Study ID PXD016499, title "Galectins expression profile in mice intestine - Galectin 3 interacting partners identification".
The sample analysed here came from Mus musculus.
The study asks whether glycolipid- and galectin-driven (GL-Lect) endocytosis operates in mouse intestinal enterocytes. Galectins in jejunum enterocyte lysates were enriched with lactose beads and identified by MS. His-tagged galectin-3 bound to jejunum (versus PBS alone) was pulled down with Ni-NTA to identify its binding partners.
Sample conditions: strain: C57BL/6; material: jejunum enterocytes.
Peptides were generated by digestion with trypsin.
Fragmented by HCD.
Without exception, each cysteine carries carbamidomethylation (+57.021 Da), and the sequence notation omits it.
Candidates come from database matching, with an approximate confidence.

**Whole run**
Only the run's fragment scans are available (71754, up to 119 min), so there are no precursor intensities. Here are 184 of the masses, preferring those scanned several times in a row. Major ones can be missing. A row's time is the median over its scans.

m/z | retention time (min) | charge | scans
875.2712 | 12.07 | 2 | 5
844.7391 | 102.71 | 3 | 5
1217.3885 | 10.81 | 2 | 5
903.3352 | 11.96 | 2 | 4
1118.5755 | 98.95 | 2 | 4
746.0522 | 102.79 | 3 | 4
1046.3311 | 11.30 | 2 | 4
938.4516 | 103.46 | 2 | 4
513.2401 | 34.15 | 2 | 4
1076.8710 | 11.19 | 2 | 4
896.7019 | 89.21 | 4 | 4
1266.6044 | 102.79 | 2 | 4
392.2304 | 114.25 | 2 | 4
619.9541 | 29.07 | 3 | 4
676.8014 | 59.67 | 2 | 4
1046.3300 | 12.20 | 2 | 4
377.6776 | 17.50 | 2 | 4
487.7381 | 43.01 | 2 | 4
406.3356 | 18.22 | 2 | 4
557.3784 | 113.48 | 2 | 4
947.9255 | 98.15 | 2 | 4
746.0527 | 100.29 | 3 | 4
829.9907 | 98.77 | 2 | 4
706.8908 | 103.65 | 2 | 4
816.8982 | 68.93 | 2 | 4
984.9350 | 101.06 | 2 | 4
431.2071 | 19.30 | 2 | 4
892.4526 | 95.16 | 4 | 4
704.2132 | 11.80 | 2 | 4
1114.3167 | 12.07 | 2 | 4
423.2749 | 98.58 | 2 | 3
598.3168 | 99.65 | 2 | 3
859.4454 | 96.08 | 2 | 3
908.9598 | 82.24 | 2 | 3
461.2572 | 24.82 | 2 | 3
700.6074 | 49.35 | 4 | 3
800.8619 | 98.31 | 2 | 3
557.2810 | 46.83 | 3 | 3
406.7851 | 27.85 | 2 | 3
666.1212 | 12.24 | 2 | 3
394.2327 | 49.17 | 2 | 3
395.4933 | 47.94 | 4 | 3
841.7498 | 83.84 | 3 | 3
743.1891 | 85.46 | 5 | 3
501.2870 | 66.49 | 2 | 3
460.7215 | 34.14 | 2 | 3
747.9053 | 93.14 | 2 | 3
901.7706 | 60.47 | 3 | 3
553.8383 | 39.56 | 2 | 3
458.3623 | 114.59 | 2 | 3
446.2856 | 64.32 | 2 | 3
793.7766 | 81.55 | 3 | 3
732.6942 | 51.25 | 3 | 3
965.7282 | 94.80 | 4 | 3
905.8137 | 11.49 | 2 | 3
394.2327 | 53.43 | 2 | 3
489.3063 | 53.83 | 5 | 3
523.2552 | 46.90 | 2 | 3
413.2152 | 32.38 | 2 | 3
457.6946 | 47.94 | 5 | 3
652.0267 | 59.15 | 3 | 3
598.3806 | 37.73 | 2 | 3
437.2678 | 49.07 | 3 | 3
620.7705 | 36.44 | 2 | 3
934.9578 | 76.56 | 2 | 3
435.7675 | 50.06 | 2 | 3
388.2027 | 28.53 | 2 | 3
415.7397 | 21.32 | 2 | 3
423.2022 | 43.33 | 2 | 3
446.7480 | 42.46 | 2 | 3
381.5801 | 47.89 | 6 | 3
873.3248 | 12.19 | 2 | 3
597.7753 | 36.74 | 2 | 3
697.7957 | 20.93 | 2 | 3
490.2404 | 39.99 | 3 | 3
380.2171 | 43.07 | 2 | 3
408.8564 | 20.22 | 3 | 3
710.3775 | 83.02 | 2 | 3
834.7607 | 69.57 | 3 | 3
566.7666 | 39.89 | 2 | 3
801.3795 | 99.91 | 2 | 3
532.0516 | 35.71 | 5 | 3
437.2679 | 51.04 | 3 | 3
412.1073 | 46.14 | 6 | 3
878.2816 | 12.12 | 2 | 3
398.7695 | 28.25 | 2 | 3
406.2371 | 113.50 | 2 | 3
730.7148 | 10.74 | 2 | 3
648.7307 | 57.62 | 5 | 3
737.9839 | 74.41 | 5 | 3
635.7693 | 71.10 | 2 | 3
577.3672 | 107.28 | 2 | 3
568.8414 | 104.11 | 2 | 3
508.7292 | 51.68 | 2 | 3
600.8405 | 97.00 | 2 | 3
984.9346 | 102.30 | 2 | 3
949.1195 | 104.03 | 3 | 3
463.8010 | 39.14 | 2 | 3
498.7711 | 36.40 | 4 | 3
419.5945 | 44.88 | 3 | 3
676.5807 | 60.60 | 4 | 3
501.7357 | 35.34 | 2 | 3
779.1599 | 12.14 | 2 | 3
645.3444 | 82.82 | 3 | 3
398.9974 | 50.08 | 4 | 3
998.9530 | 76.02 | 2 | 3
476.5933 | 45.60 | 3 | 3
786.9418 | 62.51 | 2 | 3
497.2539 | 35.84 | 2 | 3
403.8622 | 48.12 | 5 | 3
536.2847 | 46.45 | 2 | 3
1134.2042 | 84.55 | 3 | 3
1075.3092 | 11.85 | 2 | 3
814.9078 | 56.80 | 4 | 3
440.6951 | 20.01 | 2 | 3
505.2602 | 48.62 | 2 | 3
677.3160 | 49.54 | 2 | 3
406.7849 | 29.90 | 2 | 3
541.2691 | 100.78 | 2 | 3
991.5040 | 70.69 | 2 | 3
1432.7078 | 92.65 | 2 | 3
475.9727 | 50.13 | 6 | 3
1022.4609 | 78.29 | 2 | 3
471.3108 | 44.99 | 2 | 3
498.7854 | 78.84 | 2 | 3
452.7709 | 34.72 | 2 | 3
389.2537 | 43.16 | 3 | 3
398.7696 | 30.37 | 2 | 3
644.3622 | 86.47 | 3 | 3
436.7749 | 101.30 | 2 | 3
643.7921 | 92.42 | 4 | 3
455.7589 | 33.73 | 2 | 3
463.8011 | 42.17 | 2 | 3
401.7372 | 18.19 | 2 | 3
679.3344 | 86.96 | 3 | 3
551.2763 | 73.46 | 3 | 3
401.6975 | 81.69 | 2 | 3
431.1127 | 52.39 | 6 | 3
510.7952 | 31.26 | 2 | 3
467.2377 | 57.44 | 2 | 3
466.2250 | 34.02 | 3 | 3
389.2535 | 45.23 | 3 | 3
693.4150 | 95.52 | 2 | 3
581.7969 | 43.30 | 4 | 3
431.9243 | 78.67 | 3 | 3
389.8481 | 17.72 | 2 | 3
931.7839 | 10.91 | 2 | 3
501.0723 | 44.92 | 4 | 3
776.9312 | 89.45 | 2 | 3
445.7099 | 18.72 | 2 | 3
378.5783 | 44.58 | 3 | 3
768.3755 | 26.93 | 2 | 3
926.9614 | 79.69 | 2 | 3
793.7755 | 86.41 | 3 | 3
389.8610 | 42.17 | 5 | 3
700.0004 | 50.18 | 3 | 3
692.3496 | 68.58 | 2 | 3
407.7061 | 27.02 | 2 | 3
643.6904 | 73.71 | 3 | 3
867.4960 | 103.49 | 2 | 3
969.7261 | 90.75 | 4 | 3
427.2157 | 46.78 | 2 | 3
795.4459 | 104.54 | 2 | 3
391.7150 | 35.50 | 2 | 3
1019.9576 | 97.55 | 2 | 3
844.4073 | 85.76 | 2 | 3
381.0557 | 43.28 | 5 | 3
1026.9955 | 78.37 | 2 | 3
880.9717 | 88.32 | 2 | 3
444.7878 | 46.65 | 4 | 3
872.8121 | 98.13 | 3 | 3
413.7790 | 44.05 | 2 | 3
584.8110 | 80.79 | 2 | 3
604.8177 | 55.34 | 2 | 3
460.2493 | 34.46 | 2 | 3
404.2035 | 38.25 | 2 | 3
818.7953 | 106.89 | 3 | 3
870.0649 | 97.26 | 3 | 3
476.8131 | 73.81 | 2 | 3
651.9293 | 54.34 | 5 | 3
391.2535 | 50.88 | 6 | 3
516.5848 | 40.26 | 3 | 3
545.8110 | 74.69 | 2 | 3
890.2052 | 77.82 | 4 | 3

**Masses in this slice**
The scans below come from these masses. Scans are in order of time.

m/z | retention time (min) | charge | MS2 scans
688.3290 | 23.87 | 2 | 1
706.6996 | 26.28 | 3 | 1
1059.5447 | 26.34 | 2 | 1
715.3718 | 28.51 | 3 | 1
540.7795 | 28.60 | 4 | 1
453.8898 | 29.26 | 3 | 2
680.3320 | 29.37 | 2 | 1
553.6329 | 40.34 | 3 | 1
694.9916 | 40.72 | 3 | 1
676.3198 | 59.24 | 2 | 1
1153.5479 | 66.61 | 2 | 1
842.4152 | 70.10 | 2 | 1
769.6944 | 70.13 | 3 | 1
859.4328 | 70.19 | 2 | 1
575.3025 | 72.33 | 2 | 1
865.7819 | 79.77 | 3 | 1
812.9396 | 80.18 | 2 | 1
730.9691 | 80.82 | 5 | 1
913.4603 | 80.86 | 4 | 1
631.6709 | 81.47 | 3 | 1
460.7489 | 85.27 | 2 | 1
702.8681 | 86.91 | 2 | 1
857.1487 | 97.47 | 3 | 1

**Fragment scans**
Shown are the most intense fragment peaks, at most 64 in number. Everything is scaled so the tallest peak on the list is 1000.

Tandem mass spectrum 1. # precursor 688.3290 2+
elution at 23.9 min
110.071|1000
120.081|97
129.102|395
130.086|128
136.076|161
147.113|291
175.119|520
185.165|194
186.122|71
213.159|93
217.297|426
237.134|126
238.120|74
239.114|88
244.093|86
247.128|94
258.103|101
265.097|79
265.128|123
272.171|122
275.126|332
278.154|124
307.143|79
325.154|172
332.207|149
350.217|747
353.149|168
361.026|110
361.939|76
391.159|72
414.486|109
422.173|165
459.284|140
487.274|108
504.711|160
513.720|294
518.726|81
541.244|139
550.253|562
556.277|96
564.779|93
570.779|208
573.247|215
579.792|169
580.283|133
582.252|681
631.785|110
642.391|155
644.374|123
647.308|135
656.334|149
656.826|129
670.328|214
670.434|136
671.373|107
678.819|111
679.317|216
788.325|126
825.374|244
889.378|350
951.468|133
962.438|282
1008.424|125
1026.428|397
Ion assignments:
* 147.113 = y1
* 278.154 = y2
* 788.325 = y6
* 889.378 = y7
* 1026.428 = y8
* 513.720 = y8++
* 582.252 = y9++
* 631.785 = y10++
* 213.159 = b2
* 350.217 = b3
* 487.274 = b4
* 951.468 = b8
* 129.102 = y1-H2O
* 130.086 = y1-NH3
* 825.374 = y7-CH4SO
* 962.438 = y8-CH4SO
* 1008.424 = y8-H2O
* 504.711 = y8-H2O++
* 550.253 = y9-CH4SO++
* 573.247 = y9-H2O++
* 332.207 = b3-H2O
* 185.165 = a2
* 459.284 = a4
* 679.317 = prec-H2O++
* 237.134 = internal VH
* 239.114 = internal HT
* 247.128 = internal HH-CO
* 275.126 = internal HH
* 110.071 = Imm-H
* 120.081 = Imm-F
Possible sequences: {"IVHHTSFEM(+15.99)MK": "90%", "IVHHTSFEMM(+15.99)K": "5%"}
The peaks do not settle the modification site.

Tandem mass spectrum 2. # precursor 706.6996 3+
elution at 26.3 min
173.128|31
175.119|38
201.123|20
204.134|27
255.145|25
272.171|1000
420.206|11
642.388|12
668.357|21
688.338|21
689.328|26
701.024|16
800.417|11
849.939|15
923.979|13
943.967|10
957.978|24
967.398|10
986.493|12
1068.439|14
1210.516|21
Ion assignments:
* 204.134 = y2
* 420.206 = y4
* 923.979 = y17++
* 668.357 = y18+++
* 800.417 = b14++
* 849.939 = b15++
* 957.978 = b17++
* 986.493 = b18++
* 701.024 = prec-NH3+++
Possible sequences: {"DRPHEGTRPVHAVFVSEGK": "90%"}

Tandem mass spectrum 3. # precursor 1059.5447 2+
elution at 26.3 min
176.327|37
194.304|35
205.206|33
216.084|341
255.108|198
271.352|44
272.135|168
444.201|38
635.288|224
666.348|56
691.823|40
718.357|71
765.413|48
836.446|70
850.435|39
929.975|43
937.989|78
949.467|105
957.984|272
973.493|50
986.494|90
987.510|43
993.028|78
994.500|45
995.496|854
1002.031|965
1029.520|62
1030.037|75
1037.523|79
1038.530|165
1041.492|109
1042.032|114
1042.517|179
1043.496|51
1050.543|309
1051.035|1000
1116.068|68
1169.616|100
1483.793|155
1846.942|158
Ion assignments:
* 666.348 = y6
* 765.413 = y7
* 836.446 = y8
* 973.493 = y9
* 1169.616 = y11
* 1483.793 = y14
* 1846.942 = y17
* 1002.031 = y18++
* 272.135 = b2
* 635.288 = b5
* 949.467 = b8
* 957.984 = b17++
* 986.494 = b18++
* 993.028 = y18-H2O++
* 255.108 = b2-NH3
* 718.357 = b13-NH3++
* 1050.543 = prec-H2O++
* 1051.035 = prec-NH3++
Possible sequences: {"DRPHEGTRPVHAVFVSEGK": "99%"}

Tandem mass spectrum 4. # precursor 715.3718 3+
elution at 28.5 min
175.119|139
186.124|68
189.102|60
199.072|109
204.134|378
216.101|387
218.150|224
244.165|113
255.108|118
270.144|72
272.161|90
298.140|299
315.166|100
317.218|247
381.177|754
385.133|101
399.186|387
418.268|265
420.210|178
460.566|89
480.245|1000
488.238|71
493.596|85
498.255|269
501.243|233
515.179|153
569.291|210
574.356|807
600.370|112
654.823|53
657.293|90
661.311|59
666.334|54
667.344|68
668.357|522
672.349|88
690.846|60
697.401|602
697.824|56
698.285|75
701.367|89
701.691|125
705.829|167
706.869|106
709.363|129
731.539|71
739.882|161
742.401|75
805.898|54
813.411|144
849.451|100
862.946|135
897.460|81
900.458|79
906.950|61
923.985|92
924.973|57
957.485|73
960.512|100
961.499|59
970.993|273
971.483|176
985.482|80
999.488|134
Ion assignments: no assignments
Possible sequences: unidentified

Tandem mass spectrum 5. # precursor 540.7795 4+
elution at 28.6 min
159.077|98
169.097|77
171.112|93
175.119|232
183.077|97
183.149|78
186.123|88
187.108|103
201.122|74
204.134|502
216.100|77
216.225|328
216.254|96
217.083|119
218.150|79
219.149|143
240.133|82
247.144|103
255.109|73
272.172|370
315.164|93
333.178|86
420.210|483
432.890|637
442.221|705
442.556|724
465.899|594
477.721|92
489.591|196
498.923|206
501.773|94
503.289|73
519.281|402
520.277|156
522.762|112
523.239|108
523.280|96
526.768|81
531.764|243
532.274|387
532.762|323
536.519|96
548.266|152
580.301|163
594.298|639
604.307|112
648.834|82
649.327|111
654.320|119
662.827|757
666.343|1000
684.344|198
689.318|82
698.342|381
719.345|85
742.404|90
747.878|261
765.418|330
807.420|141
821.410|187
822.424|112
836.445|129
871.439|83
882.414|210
Ion assignments:
* 204.134 = y2
* 333.178 = y3
* 420.210 = y4
* 519.281 = y5
* 666.343 = y6
* 765.418 = y7
* 836.445 = y8
* 742.404 = y14++
* 548.266 = b4
* 594.298 = b10++
* 662.827 = b11++
* 442.221 = b11+++
* 698.342 = b12++
* 465.899 = b12+++
* 747.878 = b13++
* 498.923 = b13+++
* 821.410 = b14++
* 186.123 = y2-H2O
* 187.108 = y2-NH3
* 315.164 = y3-H2O
* 649.327 = y6-NH3
* 654.320 = b11-NH3++
* 536.519 = prec-NH3++++
* 159.077 = internal GT
* 171.112 = internal AV
* 217.083 = internal SE
* 219.149 = internal VF-CO
* 247.144 = internal VF
* 442.556 = b11+++ isotope
Possible sequences: {"(+42.01)-DRPHEGTRPVHAVFVSEGK": "30%"}

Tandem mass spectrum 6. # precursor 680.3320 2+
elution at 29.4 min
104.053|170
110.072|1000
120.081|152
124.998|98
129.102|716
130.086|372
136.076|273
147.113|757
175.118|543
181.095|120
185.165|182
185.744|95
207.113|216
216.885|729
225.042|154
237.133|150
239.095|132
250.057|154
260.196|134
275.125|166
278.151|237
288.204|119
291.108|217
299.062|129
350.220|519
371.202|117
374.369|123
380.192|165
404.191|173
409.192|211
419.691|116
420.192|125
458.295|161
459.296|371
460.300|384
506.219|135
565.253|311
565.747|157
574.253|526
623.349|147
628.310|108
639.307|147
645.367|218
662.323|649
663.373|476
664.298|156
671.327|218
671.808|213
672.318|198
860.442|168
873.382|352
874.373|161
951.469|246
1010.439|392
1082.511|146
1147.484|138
Relative to scan 1, this peptide measures about 15.99 Da lighter. The peaks in common include that scan's b3, b8, y1 and y2. Moved by the same mass, divided by the ion's charge: scan 1's y7 to 873.382, y8 to 1010.439, y9++ to 574.253.
Ion assignments:
* 147.113 = y1
* 278.151 = y2
* 409.192 = y3
* 873.382 = y7
* 1010.439 = y8
* 1147.484 = y9
* 574.253 = y9++
* 350.220 = b3
* 951.469 = b8
* 1082.511 = b9
* 129.102 = y1-H2O
* 130.086 = y1-NH3
* 565.253 = y9-H2O++
* 565.747 = y9-NH3++
* 185.165 = a2
* 671.327 = prec-H2O++
* 671.808 = prec-NH3++
* 237.133 = internal VH
* 275.125 = internal HH
* 104.053 = Imm-M
* 110.072 = Imm-H
* 120.081 = Imm-F
Possible sequences: {"IVHHTSFEMMK": "99%"}

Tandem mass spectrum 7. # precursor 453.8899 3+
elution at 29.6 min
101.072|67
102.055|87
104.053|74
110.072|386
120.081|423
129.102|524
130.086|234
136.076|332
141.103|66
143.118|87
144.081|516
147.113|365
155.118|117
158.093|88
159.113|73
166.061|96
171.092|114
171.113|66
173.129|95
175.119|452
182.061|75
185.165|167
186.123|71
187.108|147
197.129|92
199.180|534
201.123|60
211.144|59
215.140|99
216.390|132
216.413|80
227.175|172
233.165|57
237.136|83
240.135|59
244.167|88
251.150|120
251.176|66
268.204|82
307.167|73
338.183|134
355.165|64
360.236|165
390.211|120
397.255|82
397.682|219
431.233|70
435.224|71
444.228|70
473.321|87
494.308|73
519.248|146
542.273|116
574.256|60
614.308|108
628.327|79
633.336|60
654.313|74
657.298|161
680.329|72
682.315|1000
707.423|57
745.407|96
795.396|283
Ion assignments:
* 147.113 = y1
* 574.256 = y9++
* 338.183 = b6++
* 129.102 = y1-H2O
* 130.086 = y1-NH3
* 185.165 = a2
* 680.329 = prec++
* 102.055 = Imm-E
* 104.053 = Imm-M
* 110.072 = Imm-H
* 120.081 = Imm-F
Possible sequences: {"IVHHTSFEMMK": "90%"}
Another precursor seems to contribute: ILYESQR (2+, m/z 454.75): y1 175.119, b2 227.175, y3 390.211, y4 519.248, y5 682.315, y6 795.396

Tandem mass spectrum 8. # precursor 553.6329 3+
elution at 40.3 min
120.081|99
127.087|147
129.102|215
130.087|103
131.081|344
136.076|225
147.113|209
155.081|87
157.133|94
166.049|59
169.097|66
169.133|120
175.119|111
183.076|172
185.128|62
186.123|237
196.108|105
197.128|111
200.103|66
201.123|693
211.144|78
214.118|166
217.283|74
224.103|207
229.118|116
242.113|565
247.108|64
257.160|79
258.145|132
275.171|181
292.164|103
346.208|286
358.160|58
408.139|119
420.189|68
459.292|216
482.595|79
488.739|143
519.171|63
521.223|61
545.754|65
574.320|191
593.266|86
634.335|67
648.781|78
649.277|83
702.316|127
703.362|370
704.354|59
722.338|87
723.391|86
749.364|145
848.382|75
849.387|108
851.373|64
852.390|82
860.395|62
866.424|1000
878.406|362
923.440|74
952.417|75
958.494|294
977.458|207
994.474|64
Ion assignments:
* 175.119 = y1
* 958.494 = y8
* 723.391 = y12++
* 482.595 = y12+++
* 214.118 = b2
* 196.108 = b2-H2O
* 186.123 = a2
* 136.076 = Imm-Y
Possible sequences: {"NVPVYKPQTLDTQR": "60%"}

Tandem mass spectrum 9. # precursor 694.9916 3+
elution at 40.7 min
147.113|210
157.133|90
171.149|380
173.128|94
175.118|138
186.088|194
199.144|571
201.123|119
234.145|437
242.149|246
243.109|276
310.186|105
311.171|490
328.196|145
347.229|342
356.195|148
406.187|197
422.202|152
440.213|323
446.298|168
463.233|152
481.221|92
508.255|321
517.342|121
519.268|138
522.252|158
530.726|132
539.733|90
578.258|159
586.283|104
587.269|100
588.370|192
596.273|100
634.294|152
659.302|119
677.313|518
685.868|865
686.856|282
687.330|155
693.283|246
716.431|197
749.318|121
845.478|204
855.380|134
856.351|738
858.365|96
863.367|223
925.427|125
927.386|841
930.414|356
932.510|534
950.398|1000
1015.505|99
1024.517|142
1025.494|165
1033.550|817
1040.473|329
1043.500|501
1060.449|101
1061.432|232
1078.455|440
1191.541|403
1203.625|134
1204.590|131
Ion assignments:
* 147.113 = y1
* 463.233 = y4
* 578.258 = y5
* 693.283 = y6
* 856.351 = y7
* 927.386 = y8
* 1040.473 = y9
* 930.414 = b9
* 1043.500 = b10
* 522.252 = b10++
* 855.380 = b8-H2O
* 1025.494 = b10-H2O
* 687.330 = b13-NH3++
* 1015.505 = a10
Possible sequences: {"GKDKEAEDGIIAYDDCGVK": "90%"}
Another precursor seems to contribute: VVIQSNDDIACR (2+, m/z 695.34): y1 175.118, b2 199.144, y3 406.187, y4 519.268, y5 634.294, y6 749.318, y7 863.367, y8 950.398, y9 1078.455, y10 1191.541

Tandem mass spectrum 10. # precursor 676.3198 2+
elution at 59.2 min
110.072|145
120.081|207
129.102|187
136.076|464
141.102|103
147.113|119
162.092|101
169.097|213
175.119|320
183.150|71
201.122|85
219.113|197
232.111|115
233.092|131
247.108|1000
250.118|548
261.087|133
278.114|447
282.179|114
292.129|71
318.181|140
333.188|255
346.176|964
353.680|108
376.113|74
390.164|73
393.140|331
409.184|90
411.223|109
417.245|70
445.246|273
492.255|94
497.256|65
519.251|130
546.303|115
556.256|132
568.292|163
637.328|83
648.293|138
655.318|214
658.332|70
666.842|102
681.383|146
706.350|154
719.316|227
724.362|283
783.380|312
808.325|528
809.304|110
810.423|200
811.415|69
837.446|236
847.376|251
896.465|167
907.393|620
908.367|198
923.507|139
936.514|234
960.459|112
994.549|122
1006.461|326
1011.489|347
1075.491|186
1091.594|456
Ion assignments:
* 175.119 = y1
* 333.188 = y3
* 519.251 = y5
* 648.293 = y6
* 808.325 = y7
* 907.393 = y8
* 1006.461 = y9
* 247.108 = b2
* 346.176 = b3
* 445.246 = b4
* 162.092 = a1
* 219.113 = a2
* 318.181 = a3
* 136.076 = Imm-Y
Possible sequences: {"(+26.02)-YGVVVCEADTGR": "85%"}

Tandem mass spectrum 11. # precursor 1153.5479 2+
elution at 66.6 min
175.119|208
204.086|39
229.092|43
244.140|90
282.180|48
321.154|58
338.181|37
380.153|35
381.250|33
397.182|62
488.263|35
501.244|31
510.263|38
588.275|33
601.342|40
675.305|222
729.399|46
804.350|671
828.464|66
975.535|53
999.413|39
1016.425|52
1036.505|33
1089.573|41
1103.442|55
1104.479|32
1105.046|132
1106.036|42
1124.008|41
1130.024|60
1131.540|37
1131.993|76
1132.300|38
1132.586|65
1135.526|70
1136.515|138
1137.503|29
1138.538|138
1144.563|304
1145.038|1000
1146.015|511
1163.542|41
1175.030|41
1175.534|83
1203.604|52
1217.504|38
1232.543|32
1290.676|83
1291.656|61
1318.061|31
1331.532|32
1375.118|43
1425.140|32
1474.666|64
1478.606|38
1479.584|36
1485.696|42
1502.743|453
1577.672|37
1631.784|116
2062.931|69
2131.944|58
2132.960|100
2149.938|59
Ion assignments:
* 175.119 = y1
* 338.181 = y2
* 501.244 = y3
* 588.275 = y4
* 675.305 = y5
* 804.350 = y6
* 1016.425 = y8
* 1103.442 = y9
* 1217.504 = y10
* 1331.532 = y11
* 1478.606 = y12
* 1577.672 = y13
* 2062.931 = y17
* 2149.938 = y18
* 244.140 = b2
* 488.263 = b4
* 601.342 = b5
* 729.399 = b6
* 828.464 = b7
* 975.535 = b8
* 1089.573 = b9
* 1203.604 = b10
* 1290.676 = b11
* 1502.743 = b13
* 1631.784 = b14
* 2131.944 = b18
* 321.154 = y2-NH3
* 999.413 = y8-NH3
* 2132.960 = y18-NH3
* 1485.696 = b13-NH3
* 1145.038 = prec-NH3++
* 229.092 = internal NN
Possible sequences: {"RSPFLQVFNNSPDESSYYR": "99%"}

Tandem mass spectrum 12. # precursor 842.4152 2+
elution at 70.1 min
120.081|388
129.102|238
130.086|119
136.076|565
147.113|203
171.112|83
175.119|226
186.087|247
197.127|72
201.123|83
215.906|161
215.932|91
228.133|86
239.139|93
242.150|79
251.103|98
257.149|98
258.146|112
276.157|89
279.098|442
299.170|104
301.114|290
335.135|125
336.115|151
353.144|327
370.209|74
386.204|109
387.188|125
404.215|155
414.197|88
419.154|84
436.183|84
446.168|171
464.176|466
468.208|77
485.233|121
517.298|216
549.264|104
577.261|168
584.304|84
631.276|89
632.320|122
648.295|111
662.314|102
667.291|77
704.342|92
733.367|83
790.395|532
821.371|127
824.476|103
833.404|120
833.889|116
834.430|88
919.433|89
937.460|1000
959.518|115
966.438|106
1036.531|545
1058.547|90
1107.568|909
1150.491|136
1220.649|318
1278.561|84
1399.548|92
Ion assignments:
* 147.113 = y1
* 276.157 = y2
* 404.215 = y3
* 517.298 = y4
* 632.320 = y5
* 733.367 = y6
* 790.395 = y7
* 937.460 = y8
* 1036.531 = y9
* 1107.568 = y10
* 1220.649 = y11
* 279.098 = b2
* 336.115 = b3
* 464.176 = b4
* 577.261 = b5
* 648.295 = b6
* 129.102 = y1-H2O
* 130.086 = y1-NH3
* 258.146 = y2-H2O
* 386.204 = y3-H2O
* 387.188 = y3-NH3
* 446.168 = b4-H2O
* 631.276 = b6-NH3
* 251.103 = a2
* 436.183 = a4
* 549.264 = a5
* 833.404 = prec-H2O++
* 171.112 = internal AV
* 186.087 = internal GQ
* 242.150 = internal QI
* 299.170 = internal GQI
* 301.114 = internal DGQ
* 370.209 = internal GQIA
* 414.197 = internal DGQI
* 120.081 = Imm-F
* 136.076 = Imm-Y
Possible sequences: {"YDGQIAVFGTDLQEK": "99%"}

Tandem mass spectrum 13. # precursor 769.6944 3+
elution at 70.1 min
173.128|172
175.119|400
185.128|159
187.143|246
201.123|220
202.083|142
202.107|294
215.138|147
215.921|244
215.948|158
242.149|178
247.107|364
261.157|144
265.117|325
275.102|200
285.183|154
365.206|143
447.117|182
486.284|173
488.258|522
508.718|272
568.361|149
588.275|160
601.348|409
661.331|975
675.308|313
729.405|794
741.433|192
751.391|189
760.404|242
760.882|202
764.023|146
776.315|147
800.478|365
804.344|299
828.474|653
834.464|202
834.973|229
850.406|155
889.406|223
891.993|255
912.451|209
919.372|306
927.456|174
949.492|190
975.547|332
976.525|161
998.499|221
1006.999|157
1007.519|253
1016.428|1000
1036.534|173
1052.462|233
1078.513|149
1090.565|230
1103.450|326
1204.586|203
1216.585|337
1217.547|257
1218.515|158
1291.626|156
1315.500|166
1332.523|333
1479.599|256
Against scan 11, this peptide measures about 0.98 Da heavier. The peaks in common include scan 11's b7, b8, y1, y4, y5, y6, y8 and y9. Shifted by that mass: scan 11's b9 to 1090.565, y11 to 1332.523, y12 to 1479.599.
Ion assignments:
* 175.119 = y1
* 588.275 = y4
* 675.308 = y5
* 804.344 = y6
* 919.372 = y7
* 1016.428 = y8
* 508.718 = y8++
* 1103.450 = y9
* 1332.523 = y11
* 1479.599 = y12
* 488.258 = b4
* 601.348 = b5
* 729.405 = b6
* 365.206 = b6++
* 828.474 = b7
* 975.547 = b8
* 1090.565 = b9
* 1291.626 = b11
* 1315.500 = y11-NH3
* 800.478 = a7
* 764.023 = prec-NH3+++
* 202.083 = internal NS
* 242.149 = internal LQ
* 261.157 = internal FL
Possible sequences: {"RSPFLQVFN(+0.98)NSPDESSYYR": "90%", "RSPFLQVFNN(+0.98)SPDESSYYR": "5%"}
The peaks do not settle the modification site.

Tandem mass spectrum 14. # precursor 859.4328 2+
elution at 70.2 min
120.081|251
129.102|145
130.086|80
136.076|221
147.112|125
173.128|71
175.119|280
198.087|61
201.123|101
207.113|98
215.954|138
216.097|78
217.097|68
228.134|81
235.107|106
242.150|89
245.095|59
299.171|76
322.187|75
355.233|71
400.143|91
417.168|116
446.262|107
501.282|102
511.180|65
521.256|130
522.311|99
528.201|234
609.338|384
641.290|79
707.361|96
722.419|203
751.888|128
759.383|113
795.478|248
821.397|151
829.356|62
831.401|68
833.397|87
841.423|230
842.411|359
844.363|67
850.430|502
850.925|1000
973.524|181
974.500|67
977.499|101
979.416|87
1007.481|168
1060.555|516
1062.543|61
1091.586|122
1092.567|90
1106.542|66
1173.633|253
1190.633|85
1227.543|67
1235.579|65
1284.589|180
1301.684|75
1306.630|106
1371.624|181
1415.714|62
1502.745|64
Ion assignments:
* 175.119 = y1
* 322.187 = y2
* 522.311 = y4
* 609.338 = y5
* 722.419 = y6
* 973.524 = y8
* 1060.555 = y9
* 1173.633 = y10
* 1301.684 = y11
* 1415.714 = y12
* 1502.745 = y13
* 751.888 = y13++
* 216.097 = b2
* 417.168 = b4
* 198.087 = b2-H2O
* 400.143 = b4-NH3
* 528.201 = b5-NH3
* 641.290 = b6-NH3
* 979.416 = b9-NH3
* 850.430 = prec-H2O++
* 850.925 = prec-NH3++
* 173.128 = internal LS-CO
* 201.123 = internal LS
* 242.150 = internal QL
* 120.081 = Imm-F
Possible sequences: {"QSSNQLSNHISSLFR": "99%"}

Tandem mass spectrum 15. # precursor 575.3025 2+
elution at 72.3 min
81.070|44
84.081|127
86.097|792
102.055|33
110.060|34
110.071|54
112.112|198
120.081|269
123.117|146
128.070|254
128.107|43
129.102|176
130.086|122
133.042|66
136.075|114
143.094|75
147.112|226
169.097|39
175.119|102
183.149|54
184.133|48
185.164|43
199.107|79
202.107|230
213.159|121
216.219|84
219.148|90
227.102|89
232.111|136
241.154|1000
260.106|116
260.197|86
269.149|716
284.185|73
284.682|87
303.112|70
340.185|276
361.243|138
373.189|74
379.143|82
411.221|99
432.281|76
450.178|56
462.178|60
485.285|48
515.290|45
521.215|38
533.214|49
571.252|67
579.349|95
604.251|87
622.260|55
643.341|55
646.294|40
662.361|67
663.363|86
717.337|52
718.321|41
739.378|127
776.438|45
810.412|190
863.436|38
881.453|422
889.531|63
Ion assignments:
* 147.112 = y1
* 260.197 = y2
* 361.243 = y3
* 432.281 = y4
* 579.349 = y5
* 739.378 = y6
* 810.412 = y7
* 881.453 = y8
* 269.149 = b2
* 340.185 = b3
* 411.221 = b4
* 571.252 = b5
* 718.321 = b6
* 129.102 = y1-H2O
* 130.086 = y1-NH3
* 863.436 = y8-H2O
* 112.112 = a1
* 241.154 = a2
* 303.112 = internal AAC
* 379.143 = internal ACF
* 450.178 = internal AACF
* 84.081 = Imm-K-NH3
* 86.097 = Imm-L/I
* 102.055 = Imm-E
* 120.081 = Imm-F
* 133.042 = Imm-C(cam)
Possible sequences: {"(+26.02)-IEAACFATIK": "85%"}

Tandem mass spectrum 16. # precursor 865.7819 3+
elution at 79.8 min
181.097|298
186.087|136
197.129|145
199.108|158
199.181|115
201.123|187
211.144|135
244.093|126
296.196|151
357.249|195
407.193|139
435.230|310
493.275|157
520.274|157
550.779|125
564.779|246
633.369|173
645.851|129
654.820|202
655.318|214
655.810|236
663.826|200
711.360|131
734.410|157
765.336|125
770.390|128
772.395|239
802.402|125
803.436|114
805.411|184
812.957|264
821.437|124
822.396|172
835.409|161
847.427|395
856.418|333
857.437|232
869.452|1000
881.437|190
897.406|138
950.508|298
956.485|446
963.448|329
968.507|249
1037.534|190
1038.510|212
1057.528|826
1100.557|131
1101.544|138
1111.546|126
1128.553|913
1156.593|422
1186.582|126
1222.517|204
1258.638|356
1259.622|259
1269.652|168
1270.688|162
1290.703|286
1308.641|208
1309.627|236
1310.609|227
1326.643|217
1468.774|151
Ion assignments: no assignments
Possible sequences: no reliable match

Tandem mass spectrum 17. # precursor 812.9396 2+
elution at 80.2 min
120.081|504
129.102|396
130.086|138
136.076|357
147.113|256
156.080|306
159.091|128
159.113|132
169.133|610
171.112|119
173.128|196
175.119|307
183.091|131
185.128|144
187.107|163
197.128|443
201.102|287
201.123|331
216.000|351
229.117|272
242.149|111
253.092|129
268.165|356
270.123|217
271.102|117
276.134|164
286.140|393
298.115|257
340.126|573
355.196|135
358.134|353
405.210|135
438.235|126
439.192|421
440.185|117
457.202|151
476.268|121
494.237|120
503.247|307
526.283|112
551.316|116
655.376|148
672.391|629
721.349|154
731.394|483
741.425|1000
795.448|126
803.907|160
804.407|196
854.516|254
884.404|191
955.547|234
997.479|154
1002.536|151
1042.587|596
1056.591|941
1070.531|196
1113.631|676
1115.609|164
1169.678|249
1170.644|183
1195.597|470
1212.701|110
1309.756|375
Ion assignments:
* 175.119 = y1
* 741.425 = y6
* 854.516 = y7
* 955.547 = y8
* 1042.587 = y9
* 1113.631 = y10
* 1212.701 = y11
* 1309.756 = y12
* 655.376 = y12++
* 298.115 = b2-H2O
* 494.237 = b4-H2O
* 201.102 = a1
* 268.165 = internal PVA
* 355.196 = internal SPVA
* 159.091 = Imm-W
Possible sequences: {"(+42.01)-WSPVASTLPELVQR": "80%"}

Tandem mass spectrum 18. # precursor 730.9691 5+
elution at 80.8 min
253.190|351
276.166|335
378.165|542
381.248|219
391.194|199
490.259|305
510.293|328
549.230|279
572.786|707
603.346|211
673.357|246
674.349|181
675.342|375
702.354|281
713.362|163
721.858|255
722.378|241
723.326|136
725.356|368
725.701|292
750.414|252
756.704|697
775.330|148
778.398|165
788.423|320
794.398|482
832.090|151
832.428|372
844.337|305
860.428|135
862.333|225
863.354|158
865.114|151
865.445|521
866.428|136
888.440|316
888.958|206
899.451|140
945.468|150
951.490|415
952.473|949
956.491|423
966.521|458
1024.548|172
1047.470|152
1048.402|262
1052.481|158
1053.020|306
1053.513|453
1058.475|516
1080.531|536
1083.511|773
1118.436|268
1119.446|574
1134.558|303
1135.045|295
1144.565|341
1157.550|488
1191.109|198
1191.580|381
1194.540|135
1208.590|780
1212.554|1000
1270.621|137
Ion assignments:
* 888.440 = y15++
* 1053.020 = y18++
* 702.354 = y18+++
* 1134.558 = y19++
* 756.704 = y19+++
* 1191.109 = y20++
* 794.398 = y20+++
* 832.090 = y21+++
* 865.114 = y22+++
* 549.230 = b5
* 775.330 = b7
* 1058.475 = b10
* 1157.550 = b11
* 1270.621 = b12
* 844.337 = b8-H2O
* 832.428 = y21+++ isotope
* 1053.513 = y18++ isotope
Possible sequences: {"YPSSNPESPVVILYSEIGHEEFSNIHHQLISK": "90%"}
Another precursor seems to contribute: TFEMSDFIVDTR (2+, m/z 730.84): y2 276.166, b3 378.165, y3 391.194, y4 490.259, y5 603.346, y6 750.414, y8 952.473, y9 1083.511, y10 1212.554

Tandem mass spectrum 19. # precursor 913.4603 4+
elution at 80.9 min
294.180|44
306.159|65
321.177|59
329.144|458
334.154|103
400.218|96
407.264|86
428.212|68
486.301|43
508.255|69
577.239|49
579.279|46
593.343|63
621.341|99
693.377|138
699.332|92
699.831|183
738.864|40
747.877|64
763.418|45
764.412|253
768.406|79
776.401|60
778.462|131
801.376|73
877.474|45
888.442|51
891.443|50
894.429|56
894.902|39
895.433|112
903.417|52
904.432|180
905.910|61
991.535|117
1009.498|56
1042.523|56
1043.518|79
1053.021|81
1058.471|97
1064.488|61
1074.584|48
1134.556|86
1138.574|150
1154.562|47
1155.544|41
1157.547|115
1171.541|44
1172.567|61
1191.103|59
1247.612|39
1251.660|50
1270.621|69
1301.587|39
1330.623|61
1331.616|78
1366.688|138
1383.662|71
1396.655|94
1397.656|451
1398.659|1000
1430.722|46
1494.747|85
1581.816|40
Same neutral mass as scan 18, in a different charge state and at about the same time. Recurring here: that scan's b10, b11, b12, y15++, y18++, y19++ and y20++.
Ion assignments:
* 1581.816 = y13
* 888.442 = y15++
* 1009.498 = y17++
* 1053.021 = y18++
* 1134.556 = y19++
* 1191.103 = y20++
* 1058.471 = b10
* 1157.547 = b11
* 1270.621 = b12
* 1064.488 = b28+++
* 1494.747 = y26-NH3++
* 1366.688 = b13-NH3
* 1155.544 = b21-H2O++
Possible sequences: {"YPSSNPESPVVILYSEIGHEEFSNIHHQLISK": "90%"}
Another precursor seems to contribute: FWQDLM(+15.99)NIAGTTLSSK (2+, m/z 914.45): y3 321.177, b2 334.154, b4 577.239, y7 693.377, y8 764.412, y10 991.535, y11 1138.574, y12 1251.660

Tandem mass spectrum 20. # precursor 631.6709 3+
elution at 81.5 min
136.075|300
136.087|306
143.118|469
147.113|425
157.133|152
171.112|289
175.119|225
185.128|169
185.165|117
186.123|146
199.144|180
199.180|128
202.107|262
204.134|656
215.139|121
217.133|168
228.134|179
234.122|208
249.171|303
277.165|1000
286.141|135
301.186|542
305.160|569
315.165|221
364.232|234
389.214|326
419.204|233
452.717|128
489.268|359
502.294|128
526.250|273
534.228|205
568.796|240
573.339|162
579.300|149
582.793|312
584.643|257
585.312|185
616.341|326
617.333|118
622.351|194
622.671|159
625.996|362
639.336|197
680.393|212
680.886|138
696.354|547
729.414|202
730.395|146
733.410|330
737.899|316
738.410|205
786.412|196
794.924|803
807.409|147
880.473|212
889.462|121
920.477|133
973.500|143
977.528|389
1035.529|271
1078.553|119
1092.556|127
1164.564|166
Ion assignments:
* 147.113 = y1
* 389.214 = y3
* 502.294 = y4
* 616.341 = y5
* 228.134 = b2
* 639.336 = b12++
* 696.354 = b13++
* 625.996 = prec-NH3+++
Possible sequences: {"NIHFVNPAGDLVNLNQK": "90%"}

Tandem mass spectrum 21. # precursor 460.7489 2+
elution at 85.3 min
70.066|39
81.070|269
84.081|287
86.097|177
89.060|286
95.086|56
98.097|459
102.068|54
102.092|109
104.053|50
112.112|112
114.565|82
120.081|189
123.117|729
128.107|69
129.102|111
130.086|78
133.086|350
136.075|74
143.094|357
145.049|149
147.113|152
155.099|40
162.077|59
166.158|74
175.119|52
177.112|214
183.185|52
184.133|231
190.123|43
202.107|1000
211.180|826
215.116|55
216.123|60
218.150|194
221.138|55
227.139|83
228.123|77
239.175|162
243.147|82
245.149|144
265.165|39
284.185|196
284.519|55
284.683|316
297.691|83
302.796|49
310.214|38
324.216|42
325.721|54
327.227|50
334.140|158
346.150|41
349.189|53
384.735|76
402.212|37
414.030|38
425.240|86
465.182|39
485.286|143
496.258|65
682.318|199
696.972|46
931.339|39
Ion assignments:
* 147.113 = y1
* 218.150 = y2
* 349.189 = y3
* 496.258 = y4
* 682.318 = y6
* 239.175 = b2
* 310.214 = b3
* 425.240 = b4
* 129.102 = y1-H2O
* 130.086 = y1-NH3
* 112.112 = a1
* 211.180 = a2
* 334.140 = internal ADF
* 465.182 = internal ADFM
* 84.081 = Imm-K-NH3
* 86.097 = Imm-L/I
* 104.053 = Imm-M
* 120.081 = Imm-F
Possible sequences: {"(+26.02)-LVADFMAK": "75%"}

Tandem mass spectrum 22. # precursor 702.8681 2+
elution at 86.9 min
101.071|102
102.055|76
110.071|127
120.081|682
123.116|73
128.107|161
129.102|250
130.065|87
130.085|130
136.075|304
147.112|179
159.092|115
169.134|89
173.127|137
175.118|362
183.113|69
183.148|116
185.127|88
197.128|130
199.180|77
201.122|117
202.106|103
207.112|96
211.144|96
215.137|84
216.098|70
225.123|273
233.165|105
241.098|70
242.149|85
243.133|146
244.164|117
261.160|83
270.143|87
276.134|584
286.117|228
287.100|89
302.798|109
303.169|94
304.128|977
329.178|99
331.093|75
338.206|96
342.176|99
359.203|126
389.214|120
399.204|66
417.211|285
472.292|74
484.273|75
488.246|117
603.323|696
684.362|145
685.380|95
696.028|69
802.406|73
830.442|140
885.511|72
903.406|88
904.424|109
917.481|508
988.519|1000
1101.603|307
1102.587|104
Ion assignments:
* 175.118 = y1
* 359.203 = y3
* 603.323 = y5
* 830.442 = y7
* 917.481 = y8
* 988.519 = y9
* 1101.603 = y10
* 304.128 = b2
* 417.211 = b3
* 488.246 = b4
* 802.406 = b7
* 342.176 = y3-NH3
* 286.117 = b2-H2O
* 287.100 = b2-NH3
* 399.204 = b3-H2O
* 276.134 = a2
* 389.214 = a3
* 169.134 = internal VP-CO
* 185.127 = internal LA
* 197.128 = internal VP
* 216.098 = internal SQ
* 233.165 = internal FL-CO
* 261.160 = internal FL
* 101.071 = Imm-Q
* 120.081 = Imm-F
Possible sequences: {"(+42.01)-NFLASQVPFPSR": "45%"}

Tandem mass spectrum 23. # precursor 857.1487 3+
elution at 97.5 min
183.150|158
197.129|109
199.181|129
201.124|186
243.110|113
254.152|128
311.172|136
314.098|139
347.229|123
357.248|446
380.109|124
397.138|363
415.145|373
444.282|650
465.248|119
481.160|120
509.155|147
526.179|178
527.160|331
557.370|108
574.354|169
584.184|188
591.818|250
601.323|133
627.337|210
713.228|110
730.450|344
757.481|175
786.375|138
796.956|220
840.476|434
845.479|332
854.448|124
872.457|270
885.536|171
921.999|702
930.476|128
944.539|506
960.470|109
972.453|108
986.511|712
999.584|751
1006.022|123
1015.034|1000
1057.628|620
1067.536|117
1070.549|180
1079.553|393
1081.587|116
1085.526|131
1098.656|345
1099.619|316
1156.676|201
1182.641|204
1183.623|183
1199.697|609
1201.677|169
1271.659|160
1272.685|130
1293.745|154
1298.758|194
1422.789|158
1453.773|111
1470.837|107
Ion assignments:
* 357.248 = y3
* 444.282 = y4
* 557.370 = y5
* 757.481 = y7
* 885.536 = y8
* 999.584 = y9
* 1098.656 = y10
* 1199.697 = y11
* 1298.758 = y12
* 1470.837 = y14
* 872.457 = b11
* 986.511 = b13
* 1271.659 = b16
* 840.476 = y17-H2O++
* 627.337 = b8-H2O
* 854.448 = b11-H2O
* 1081.587 = b14-H2O
* 1182.641 = b15-H2O
* 1453.773 = b18-H2O
* 243.110 = internal GGAG
Possible sequences: {"VGLGGFGGAGVGGITAVTVNQSLLSPLK": "90%"}

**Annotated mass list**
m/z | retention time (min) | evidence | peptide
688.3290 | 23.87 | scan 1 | IVHHTSFEM(+15.99)MK (site uncertain)
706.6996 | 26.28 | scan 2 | DRPHEGTRPVHAVFVSEGK
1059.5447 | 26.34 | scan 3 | DRPHEGTRPVHAVFVSEGK
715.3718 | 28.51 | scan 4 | no label
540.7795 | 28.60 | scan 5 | (+42.01)-DRPHEGTRPVHAVFVSEGK (only a guess)
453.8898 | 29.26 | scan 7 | IVHHTSFEMMK
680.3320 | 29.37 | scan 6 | IVHHTSFEMMK
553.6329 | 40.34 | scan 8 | NVPVYKPQTLDTQR (uncertain)
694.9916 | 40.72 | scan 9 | GKDKEAEDGIIAYDDCGVK
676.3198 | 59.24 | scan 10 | (+26.02)-YGVVVCEADTGR
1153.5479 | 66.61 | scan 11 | RSPFLQVFNNSPDESSYYR
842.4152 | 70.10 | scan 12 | YDGQIAVFGTDLQEK
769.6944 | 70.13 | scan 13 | RSPFLQVFN(+0.98)NSPDESSYYR (site uncertain)
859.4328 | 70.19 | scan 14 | QSSNQLSNHISSLFR
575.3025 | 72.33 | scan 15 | (+26.02)-IEAACFATIK
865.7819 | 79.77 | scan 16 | no label
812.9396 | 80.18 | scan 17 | (+42.01)-WSPVASTLPELVQR (uncertain)
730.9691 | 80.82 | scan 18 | YPSSNPESPVVILYSEIGHEEFSNIHHQLISK
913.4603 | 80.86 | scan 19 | YPSSNPESPVVILYSEIGHEEFSNIHHQLISK
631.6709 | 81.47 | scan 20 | NIHFVNPAGDLVNLNQK
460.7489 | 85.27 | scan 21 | (+26.02)-LVADFMAK (uncertain)
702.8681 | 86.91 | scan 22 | (+42.01)-NFLASQVPFPSR (only a guess)
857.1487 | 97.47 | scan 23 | VGLGGFGGAGVGGITAVTVNQSLLSPLK